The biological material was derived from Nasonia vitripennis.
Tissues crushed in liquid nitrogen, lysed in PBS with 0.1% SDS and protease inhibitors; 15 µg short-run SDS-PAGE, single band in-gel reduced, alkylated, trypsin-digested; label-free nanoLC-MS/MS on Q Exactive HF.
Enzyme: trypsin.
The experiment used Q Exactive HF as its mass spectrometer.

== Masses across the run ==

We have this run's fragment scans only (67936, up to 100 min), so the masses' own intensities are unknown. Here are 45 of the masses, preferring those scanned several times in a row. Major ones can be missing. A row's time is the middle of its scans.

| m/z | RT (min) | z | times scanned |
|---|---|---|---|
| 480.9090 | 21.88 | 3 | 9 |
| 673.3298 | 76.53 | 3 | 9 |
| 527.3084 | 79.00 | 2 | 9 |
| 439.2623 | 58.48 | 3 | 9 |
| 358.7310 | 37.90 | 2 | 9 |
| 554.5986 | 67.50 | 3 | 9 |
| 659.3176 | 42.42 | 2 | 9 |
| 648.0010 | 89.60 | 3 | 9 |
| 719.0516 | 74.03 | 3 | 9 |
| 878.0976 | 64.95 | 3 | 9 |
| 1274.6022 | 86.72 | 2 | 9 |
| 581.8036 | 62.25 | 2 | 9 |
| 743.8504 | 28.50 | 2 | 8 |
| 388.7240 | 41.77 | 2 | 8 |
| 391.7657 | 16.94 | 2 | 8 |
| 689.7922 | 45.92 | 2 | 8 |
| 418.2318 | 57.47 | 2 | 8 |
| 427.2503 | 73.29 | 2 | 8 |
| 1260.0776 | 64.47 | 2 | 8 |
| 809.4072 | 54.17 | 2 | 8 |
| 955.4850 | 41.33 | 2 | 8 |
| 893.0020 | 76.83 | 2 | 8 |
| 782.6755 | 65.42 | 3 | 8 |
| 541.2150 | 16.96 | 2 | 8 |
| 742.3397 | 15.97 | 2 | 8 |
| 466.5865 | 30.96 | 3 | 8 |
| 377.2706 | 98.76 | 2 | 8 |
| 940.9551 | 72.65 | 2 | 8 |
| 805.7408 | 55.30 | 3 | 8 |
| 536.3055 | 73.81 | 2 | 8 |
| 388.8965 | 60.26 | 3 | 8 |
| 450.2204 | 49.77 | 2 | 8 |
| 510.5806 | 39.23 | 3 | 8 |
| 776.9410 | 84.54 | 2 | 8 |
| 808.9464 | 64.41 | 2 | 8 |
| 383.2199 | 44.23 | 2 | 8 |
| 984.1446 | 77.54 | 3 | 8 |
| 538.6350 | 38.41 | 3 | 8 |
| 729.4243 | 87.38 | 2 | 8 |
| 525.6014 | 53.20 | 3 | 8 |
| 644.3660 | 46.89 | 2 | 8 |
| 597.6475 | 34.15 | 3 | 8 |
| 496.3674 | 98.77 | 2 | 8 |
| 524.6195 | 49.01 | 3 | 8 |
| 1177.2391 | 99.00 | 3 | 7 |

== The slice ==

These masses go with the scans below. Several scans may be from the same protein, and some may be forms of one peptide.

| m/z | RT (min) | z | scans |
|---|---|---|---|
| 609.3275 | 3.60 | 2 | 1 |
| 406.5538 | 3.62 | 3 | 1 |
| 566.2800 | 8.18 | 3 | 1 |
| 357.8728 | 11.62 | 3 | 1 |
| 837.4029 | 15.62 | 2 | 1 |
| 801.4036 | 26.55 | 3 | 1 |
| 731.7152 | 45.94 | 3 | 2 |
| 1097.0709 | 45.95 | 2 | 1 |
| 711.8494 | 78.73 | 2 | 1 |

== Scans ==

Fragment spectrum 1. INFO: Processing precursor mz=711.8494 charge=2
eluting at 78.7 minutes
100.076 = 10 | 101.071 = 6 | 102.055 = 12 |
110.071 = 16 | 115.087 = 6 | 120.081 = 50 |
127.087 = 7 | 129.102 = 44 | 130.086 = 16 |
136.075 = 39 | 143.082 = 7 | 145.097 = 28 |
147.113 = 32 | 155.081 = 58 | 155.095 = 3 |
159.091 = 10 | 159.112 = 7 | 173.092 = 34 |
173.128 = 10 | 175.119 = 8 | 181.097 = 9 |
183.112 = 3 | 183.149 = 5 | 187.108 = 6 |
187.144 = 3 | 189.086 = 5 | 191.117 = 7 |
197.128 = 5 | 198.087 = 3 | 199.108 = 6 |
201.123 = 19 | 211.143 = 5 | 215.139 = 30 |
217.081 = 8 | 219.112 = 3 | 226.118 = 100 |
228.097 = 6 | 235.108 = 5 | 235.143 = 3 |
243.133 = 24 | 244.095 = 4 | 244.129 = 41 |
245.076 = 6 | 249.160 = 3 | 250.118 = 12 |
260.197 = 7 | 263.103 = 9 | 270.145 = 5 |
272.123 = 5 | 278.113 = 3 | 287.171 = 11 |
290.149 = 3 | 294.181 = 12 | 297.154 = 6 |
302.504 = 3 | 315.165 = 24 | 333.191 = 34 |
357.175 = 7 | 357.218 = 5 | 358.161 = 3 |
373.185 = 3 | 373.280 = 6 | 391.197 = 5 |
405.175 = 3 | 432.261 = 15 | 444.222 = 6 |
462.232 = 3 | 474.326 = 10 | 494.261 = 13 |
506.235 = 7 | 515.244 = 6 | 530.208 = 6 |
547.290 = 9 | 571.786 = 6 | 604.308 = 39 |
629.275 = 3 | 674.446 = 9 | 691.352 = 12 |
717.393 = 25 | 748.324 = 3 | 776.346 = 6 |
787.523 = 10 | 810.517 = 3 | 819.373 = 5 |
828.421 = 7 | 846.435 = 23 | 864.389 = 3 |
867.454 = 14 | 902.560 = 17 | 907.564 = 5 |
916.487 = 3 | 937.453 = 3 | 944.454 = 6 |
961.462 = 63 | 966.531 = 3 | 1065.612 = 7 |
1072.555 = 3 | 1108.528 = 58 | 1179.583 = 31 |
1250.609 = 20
Plausible peptides:
- ATAAFDELGDVWK [99%]
Marked peaks: 102.06 (imm. E); 115.09 (int AA-CO); 120.08 (imm. F); 129.10 (y1-H2O); 130.09 (y1-NH3); 143.08 (int AA); 145.10 (a2); 147.11 (y1); 155.08 (b2-H2O); 159.09 (imm. W); 173.09 (b2); 191.12 (int AF-CO); 217.08 (int DE-CO); 219.11 (int AF); 226.12 (b3-H2O); 235.11 (int FD-CO); 244.13 (b3); 245.08 (int DE); 263.10 (int FD); 272.12 (int GDV); 287.17 (a4); 290.15 (int AAF); 297.15 (b4-H2O); 315.17 (b4); 333.19 (y2); 358.16 (int DEL); 391.20 (int TAAF); 405.18 (int AAFD); 432.26 (y3); 444.22 (b5-H2O); 462.23 (b5); 547.29 (y4); 604.31 (y5); 717.39 (y6); 828.42 (y7-H2O); 846.44 (y7); 961.46 (y8); 1108.53 (y9); 1250.61 (y11)
Probable co-eluting peptide: LENYDLTVTLLK (2+), giving 243.13 (b2); 260.20 (y2); 357.18 (b3); 373.28 (y3); 474.33 (y4); 674.45 (y6); 787.52 (y7); 902.56 (y8); 1065.61 (y9)

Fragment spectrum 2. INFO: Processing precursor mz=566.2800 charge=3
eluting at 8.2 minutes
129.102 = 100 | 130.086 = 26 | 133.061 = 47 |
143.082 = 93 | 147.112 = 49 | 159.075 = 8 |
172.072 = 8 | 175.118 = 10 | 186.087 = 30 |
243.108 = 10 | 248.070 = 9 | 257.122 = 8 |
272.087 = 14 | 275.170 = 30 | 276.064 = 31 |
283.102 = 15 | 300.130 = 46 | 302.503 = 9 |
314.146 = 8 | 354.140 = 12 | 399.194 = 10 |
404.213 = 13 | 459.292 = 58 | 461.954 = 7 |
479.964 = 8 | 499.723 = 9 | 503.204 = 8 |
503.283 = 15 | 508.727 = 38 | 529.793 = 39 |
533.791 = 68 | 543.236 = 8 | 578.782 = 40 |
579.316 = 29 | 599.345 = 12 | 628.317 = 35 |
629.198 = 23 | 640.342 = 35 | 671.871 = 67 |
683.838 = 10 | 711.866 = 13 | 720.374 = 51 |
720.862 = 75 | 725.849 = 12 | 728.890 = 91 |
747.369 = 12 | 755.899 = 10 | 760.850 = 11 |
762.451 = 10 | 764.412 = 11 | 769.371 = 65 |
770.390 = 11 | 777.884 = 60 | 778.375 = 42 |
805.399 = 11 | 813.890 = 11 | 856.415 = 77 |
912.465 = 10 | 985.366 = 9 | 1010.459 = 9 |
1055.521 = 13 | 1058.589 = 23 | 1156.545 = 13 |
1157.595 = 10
Plausible peptides:
- AANGQVTTEKAS[+79.9663]PSKK [90%]
- AANGQVTT[+79.9663]EKASPSKK [5%]
Localization is not certain.
Marked peaks (top candidate): 129.10 (y1-H2O); 130.09 (y1-NH3); 143.08 (b2); 147.11 (y1); 172.07 (int NG); 186.09 (int AN); 243.11 (int ANG); 257.12 (b3); 300.13 (int NGQ); 314.15 (b4); 404.21 (y7-H2O^2+); 459.29 (y4); 529.79 (y10-H3PO4^2+); 578.78 (y10^2+); 599.35 (y6-H3PO4); 628.32 (y11^2+); 671.87 (y13-H3PO4^2+); 683.84 (y12-NH3^2+); 711.87 (y13-H2O^2+); 720.86 (y13^2+); 728.89 (y14-H3PO4^2+); 764.41 (y15-H3PO4^2+); 769.37 (y14-NH3^2+); 777.88 (y14^2+); 1055.52 (y9); 1058.59 (y10-H3PO4); 1156.55 (y10)

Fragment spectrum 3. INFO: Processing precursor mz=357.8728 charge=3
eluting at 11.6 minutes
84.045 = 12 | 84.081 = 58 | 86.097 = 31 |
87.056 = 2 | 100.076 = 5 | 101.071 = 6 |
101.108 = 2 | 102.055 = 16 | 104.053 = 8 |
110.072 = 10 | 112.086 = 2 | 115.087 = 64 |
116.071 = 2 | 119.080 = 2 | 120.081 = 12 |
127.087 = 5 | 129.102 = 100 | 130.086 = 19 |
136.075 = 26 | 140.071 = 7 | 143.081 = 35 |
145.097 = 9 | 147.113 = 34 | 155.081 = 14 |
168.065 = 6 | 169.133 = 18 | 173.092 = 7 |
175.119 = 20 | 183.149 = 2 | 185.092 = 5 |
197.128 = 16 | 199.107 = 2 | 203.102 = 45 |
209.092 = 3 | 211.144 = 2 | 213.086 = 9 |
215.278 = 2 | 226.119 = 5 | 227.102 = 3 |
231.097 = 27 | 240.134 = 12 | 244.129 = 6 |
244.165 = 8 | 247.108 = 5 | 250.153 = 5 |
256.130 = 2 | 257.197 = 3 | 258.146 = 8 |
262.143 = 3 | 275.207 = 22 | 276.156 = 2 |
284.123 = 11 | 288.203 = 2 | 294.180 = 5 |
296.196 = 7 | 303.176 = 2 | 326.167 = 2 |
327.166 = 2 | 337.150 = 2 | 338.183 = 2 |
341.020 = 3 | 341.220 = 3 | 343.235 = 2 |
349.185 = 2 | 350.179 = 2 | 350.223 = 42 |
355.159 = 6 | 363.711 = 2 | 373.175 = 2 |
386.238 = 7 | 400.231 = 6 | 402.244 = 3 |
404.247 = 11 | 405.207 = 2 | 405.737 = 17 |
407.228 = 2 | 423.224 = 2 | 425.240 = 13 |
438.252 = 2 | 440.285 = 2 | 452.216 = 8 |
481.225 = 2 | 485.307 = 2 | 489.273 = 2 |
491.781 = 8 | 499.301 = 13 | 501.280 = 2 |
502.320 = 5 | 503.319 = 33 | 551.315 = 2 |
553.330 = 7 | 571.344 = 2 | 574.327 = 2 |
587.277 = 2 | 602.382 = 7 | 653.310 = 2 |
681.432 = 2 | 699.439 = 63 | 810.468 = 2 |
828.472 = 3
Plausible peptides:
- AATEPVVEKK [99%]
Marked peaks: 84.05 (imm. E-H2O); 84.08 (imm. K-NH3); 101.11 (imm. K); 102.06 (imm. E); 115.09 (a2); 129.10 (y1-H2O); 130.09 (y1-NH3); 143.08 (b2); 147.11 (y1); 226.12 (b3-H2O); 244.13 (b3); 257.20 (y2-H2O); 275.21 (y2); 296.20 (int PVV); 341.22 (y6-H2O^2+); 350.22 (y6^2+); 355.16 (b4-H2O); 373.18 (b4); 386.24 (y3-H2O); 404.25 (y3); 405.74 (y7-H2O^2+); 425.24 (int EPVV); 452.22 (b5-H2O); 485.31 (y4-H2O); 491.78 (y9-H2O^2+); 503.32 (y4); 553.33 (int PVVEK); 602.38 (y5); 681.43 (y6-H2O); 699.44 (y6); 810.47 (y7-H2O); 828.47 (y7)

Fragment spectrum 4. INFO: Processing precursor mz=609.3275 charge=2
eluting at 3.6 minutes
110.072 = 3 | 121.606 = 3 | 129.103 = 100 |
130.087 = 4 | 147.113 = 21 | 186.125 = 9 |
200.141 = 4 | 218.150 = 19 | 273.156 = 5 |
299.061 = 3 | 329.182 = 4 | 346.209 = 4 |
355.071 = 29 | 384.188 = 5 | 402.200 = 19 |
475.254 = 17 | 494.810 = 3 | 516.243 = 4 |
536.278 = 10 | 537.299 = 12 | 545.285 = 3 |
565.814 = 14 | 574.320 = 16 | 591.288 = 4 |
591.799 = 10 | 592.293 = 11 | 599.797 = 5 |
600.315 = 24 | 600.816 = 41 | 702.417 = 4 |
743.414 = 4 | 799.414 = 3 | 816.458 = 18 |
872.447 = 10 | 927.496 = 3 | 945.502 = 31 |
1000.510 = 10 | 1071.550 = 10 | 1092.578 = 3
Plausible peptides:
- SGKENKVEQAK [99%]
Marked peaks: 129.10 (y1-H2O); 130.09 (y1-NH3); 147.11 (y1); 186.13 (int GK); 200.14 (y2-H2O); 218.15 (y2); 273.16 (b3); 329.18 (y3-NH3); 346.21 (y3); 384.19 (b4-H2O); 402.20 (b4); 475.25 (y4); 516.24 (b5); 536.28 (b10^2+); 537.30 (y9^2+); 565.81 (y10^2+); 574.32 (y5); 600.82 (precursor-NH3^2+); 702.42 (y6); 743.41 (b7); 816.46 (y7); 872.45 (b8); 927.50 (y8-H2O); 945.50 (y8); 1000.51 (b9); 1071.55 (b10)

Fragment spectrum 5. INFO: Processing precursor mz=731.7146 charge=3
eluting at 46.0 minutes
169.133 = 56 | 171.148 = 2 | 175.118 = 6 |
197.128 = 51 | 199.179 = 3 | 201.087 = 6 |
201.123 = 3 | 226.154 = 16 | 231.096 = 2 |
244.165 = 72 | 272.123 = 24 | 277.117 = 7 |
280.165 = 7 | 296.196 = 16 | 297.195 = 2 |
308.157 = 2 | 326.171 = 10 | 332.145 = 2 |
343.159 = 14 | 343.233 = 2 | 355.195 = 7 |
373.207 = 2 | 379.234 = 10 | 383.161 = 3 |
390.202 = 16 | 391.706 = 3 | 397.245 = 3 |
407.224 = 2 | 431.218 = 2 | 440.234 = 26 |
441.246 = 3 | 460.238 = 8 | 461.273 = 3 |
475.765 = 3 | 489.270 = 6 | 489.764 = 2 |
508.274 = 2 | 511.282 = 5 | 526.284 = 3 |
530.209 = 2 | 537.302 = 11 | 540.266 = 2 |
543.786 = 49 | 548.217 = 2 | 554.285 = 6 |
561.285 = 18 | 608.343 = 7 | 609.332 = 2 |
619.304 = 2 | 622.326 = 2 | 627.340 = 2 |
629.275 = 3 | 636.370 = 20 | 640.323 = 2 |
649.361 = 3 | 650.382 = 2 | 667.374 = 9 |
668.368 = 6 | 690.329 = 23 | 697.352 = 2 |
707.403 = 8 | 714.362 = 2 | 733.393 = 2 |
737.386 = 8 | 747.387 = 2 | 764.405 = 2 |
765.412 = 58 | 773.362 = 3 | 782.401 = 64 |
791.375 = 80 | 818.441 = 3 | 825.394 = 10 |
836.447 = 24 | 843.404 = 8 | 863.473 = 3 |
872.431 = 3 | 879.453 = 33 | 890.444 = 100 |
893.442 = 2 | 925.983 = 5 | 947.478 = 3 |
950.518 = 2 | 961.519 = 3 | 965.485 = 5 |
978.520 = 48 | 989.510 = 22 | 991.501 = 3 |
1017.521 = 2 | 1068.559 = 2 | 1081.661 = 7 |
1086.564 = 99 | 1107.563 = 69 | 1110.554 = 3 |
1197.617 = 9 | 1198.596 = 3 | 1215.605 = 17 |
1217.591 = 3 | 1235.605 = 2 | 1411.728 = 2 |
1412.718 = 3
Plausible peptides:
- AAEAPKVDPVEPVVTETSEPK [99%]
Marked peaks: 169.13 (int PV-CO); 197.13 (int PV); 201.09 (int AE); 201.12 (int VT); 226.15 (y2-H2O); 231.10 (int TE); 244.17 (y2); 272.12 (b3); 296.20 (int PVV); 308.16 (int PVE-H2O); 326.17 (int PVE); 332.15 (int TET); 343.16 (b4); 355.20 (y3-H2O); 373.21 (y3); 391.71 (b8^2+); 397.25 (int PVVT); 440.23 (b9^2+); 460.24 (y4); 489.76 (b10^2+); 526.28 (int PVVTE); 537.30 (int PKVDP); 543.79 (y10^2+); 554.29 (b11^2+); 561.29 (y5); 636.37 (int PKVDPV); 649.36 (b7-H2O); 667.37 (b7); 690.33 (y6); 773.36 (y7-H2O); 782.40 (b8); 791.38 (y7); 872.43 (y8-H2O); 879.45 (b9); 890.44 (y8); 925.98 (y17^2+); 978.52 (b10); 989.51 (y9); 1017.52 (y19-NH3^2+); 1068.56 (y10-H2O); 1086.56 (y10); 1107.56 (b11); 1215.61 (y11); 1411.73 (y13)

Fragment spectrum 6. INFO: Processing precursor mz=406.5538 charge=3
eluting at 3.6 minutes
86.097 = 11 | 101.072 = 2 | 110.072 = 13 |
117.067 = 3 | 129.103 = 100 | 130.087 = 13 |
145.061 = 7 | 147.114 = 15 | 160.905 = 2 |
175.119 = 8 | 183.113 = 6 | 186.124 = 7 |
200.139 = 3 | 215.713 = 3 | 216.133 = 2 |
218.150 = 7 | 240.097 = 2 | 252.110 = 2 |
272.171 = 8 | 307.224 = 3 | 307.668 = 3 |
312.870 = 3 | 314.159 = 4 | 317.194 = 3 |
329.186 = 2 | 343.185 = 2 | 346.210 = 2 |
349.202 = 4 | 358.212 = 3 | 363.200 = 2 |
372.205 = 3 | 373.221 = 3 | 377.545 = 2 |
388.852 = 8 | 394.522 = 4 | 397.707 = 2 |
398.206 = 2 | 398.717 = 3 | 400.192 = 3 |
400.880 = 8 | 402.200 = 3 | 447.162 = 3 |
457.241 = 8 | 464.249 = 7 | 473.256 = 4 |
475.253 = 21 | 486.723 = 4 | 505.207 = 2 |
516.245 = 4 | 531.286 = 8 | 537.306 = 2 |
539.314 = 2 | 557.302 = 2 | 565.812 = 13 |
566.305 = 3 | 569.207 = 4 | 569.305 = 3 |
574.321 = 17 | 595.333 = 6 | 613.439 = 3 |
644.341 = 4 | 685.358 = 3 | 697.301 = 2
Same neutral mass as scan 4, at another charge and at about the same time. Shared peaks include scan 4's b5, y1, y2, y3, y4, y5, y9^2+ and y10^2+.
Plausible peptides:
- SGKENKVEQAK [99%]
Marked peaks: 101.07 (imm. Q); 117.07 (a2); 129.10 (y1-H2O); 130.09 (y1-NH3); 145.06 (b2); 147.11 (y1); 200.14 (y2-H2O); 218.15 (y2); 314.16 (b6-NH3^2+); 329.19 (y3-NH3); 346.21 (y3); 363.20 (b7-H2O^2+); 372.21 (b7^2+); 377.55 (y10^3+); 400.88 (precursor-NH3^3+); 402.20 (b4); 457.24 (y4-H2O); 464.25 (y8-H2O^2+); 473.26 (y8^2+); 475.25 (y4); 516.25 (b5); 537.31 (y9^2+); 565.81 (y10^2+); 574.32 (y5); 644.34 (b6)

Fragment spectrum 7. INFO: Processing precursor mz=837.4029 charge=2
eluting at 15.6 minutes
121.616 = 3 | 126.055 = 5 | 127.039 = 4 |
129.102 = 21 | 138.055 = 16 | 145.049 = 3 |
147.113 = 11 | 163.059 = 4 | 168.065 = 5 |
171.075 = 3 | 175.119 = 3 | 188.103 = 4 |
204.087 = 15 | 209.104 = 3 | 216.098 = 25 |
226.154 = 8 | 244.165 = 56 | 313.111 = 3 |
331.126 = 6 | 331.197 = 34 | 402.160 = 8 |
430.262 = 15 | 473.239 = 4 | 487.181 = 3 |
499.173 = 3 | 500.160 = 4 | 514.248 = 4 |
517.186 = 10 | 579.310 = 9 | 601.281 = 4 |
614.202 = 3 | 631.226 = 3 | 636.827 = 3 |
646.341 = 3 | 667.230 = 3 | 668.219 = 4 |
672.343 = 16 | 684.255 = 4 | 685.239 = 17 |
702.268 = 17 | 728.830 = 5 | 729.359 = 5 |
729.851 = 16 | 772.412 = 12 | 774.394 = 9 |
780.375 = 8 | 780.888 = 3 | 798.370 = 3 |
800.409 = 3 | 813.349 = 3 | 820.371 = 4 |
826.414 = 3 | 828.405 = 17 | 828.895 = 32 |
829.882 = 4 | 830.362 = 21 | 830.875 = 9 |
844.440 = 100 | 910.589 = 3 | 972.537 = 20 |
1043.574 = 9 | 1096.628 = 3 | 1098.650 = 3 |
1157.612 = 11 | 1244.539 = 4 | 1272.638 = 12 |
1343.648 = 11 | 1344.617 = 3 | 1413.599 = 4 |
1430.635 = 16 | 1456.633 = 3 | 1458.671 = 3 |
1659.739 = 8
Plausible peptides:
- NTDADNAKPTSEVSPK [99%]
Marked peaks: 129.10 (y1-H2O); 147.11 (y1); 188.10 (a2); 216.10 (b2); 226.15 (y2-H2O); 244.17 (y2); 313.11 (b3-H2O); 331.13 (b3); 331.20 (y3); 402.16 (b4); 430.26 (y4); 499.17 (b5-H2O); 500.16 (b5-NH3); 514.25 (int PTSEV); 517.19 (b5); 579.31 (y11^2+); 601.28 (int PTSEVS); 614.20 (b6-NH3); 631.23 (b6); 636.83 (y12^2+); 646.34 (y6); 672.34 (y13^2+); 684.26 (b7-H2O); 685.24 (b7-NH3); 702.27 (b7); 729.85 (y14^2+); 780.38 (y15^2+); 828.41 (precursor-H2O^2+); 828.90 (precursor-NH3^2+); 830.36 (b8); 844.44 (y8); 972.54 (y9); 1043.57 (y10); 1157.61 (y11); 1244.54 (b12); 1272.64 (y12); 1413.60 (b14-NH3); 1430.64 (b14)

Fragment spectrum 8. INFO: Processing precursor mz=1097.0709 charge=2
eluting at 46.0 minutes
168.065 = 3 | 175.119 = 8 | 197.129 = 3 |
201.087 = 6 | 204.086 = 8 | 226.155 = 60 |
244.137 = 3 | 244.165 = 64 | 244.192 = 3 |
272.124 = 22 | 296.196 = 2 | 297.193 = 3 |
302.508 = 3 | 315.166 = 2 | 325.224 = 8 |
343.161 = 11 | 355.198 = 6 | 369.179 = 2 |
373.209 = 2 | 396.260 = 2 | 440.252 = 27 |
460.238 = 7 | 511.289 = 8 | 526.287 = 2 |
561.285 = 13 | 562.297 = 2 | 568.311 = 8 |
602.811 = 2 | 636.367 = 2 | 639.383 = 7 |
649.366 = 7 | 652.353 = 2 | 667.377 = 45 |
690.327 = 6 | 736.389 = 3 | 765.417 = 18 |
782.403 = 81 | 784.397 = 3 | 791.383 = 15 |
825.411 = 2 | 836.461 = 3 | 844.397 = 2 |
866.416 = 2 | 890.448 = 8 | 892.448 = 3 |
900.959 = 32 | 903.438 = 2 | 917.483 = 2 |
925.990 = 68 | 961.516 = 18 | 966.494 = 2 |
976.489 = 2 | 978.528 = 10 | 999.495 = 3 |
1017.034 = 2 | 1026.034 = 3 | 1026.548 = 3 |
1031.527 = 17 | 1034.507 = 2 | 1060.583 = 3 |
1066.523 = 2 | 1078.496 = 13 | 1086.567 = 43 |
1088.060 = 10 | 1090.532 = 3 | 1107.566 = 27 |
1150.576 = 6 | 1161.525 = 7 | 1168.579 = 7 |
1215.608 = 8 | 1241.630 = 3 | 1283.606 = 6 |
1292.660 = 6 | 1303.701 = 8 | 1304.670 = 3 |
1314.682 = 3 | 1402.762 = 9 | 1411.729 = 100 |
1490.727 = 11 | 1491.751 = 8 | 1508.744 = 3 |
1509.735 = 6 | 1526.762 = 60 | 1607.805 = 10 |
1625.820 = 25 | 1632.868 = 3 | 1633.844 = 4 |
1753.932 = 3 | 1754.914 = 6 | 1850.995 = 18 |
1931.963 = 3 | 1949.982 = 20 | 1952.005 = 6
The same neutral mass as scan 5, at another charge and at about the same time. Recurring here: scan 5's y5, y6, y7, y8, y10, y11, y13 and y17^2+.
Plausible peptides:
- AAEAPKVDPVEPVVTETSEPK [99%]
Marked peaks: 197.13 (int PV); 201.09 (int AE); 226.16 (y2-H2O); 244.17 (y2); 272.12 (b3); 296.20 (int PVV); 297.19 (int APK); 315.17 (a4); 325.22 (int PKV); 343.16 (b4); 355.20 (y3-H2O); 369.18 (int AEAP); 373.21 (y3); 396.26 (int APKV); 440.25 (int PKVD); 460.24 (y4); 526.29 (int PVVTE); 561.29 (y5); 568.31 (b6); 602.81 (b12^2+); 639.38 (a7); 649.37 (b7-H2O); 652.35 (b13^2+); 667.38 (b7); 690.33 (y6); 782.40 (b8); 791.38 (y7); 890.45 (y8); 917.48 (y17-NH3^2+); 925.99 (y17^2+); 961.52 (y18^2+); 966.49 (b19-H2O^2+); 978.53 (b10); 1017.03 (y19-H2O^2+); 1026.03 (y19^2+); 1086.57 (y10); 1088.06 (precursor-H2O^2+); 1090.53 (b11-NH3); 1107.57 (b11); 1215.61 (y11); 1303.70 (b13); 1314.68 (y12); 1402.76 (b14); 1411.73 (y13); 1508.74 (y14-H2O); 1509.74 (y14-NH3); 1526.76 (y14); 1607.81 (y15-H2O); 1625.82 (y15); 1632.87 (b16); 1753.93 (y16); 1851.00 (y17); 1931.96 (b19-H2O); 1949.98 (b19)

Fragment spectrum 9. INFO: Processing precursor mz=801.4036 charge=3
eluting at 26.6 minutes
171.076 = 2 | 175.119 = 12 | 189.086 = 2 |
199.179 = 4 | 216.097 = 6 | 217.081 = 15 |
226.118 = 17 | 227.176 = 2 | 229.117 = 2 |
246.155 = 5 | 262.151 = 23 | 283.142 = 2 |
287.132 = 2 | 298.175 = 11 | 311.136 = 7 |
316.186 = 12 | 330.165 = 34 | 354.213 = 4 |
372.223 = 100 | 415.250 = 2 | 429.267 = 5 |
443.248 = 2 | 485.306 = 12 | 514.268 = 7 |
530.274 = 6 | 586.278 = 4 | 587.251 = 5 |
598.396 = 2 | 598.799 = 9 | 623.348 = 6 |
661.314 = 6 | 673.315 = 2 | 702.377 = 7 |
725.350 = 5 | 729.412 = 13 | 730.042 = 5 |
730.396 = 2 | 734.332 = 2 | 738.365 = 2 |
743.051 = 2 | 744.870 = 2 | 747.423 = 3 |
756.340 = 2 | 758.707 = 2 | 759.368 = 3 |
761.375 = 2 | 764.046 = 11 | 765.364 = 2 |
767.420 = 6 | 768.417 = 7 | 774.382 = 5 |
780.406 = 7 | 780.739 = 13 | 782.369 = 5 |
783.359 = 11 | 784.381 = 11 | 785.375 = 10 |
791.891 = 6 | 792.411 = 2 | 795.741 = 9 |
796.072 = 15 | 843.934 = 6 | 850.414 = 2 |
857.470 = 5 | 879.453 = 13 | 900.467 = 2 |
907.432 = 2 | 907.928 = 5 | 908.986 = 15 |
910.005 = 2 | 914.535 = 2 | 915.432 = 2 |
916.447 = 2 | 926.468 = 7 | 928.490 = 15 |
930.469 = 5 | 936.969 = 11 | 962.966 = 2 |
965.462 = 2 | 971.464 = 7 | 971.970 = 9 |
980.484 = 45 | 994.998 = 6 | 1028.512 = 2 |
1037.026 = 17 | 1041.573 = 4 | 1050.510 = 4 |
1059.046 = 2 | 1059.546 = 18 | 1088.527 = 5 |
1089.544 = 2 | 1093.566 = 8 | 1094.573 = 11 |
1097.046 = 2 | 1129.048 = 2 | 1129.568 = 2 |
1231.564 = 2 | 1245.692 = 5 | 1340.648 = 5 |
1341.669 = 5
Plausible peptides:
- TDLISDASNNKEQEKPEIKDK [90%]
Marked peaks: 189.09 (a2); 199.18 (int LI-CO); 217.08 (b2); 227.18 (int LI); 229.12 (int DL); 330.17 (b3); 372.22 (y3-H2O); 443.25 (b4); 485.31 (y4-H2O); 729.41 (y6); 843.93 (y14^2+); 879.45 (y15^2+); 936.97 (y16^2+); 971.97 (y17-NH3^2+); 980.48 (y17^2+); 1028.51 (y18-NH3^2+); 1037.03 (y18^2+); 1093.57 (y19^2+)

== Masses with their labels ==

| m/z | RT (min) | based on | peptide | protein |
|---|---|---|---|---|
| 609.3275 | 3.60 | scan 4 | SGKENKVEQAK | Triadin (A0A7M7QSD6) |
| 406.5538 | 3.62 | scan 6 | SGKENKVEQAK | Triadin (A0A7M7QSD6) |
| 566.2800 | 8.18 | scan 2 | AANGQVTTEKAS[+79.9663]PSKK (site uncertain) | Triadin (A0A7M7QSD6) |
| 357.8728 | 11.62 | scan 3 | AATEPVVEKK | Triadin (A0A7M7QSD6) |
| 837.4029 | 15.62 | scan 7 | NTDADNAKPTSEVSPK | Triadin (A0A7M7QSD6) |
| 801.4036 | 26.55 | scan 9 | TDLISDASNNKEQEKPEIKDK | Triadin (A0A7M7QSD6) |
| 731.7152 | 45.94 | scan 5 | AAEAPKVDPVEPVVTETSEPK | Triadin (A0A7M7QSD6) |
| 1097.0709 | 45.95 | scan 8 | AAEAPKVDPVEPVVTETSEPK | Triadin (A0A7M7QSD6) |
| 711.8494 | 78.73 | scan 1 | ATAAFDELGDVWK | Triadin (A0A7M7QSD6) |

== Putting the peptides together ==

- Scans 1, 2, 3, 4, 5, 6, 7, 8 and 9: 7 peptides of Triadin (A0A7M7QSD6). These scans cover residues 65-80, 123-133, 183-203, 265-280 and 285-328 of its 344 residues.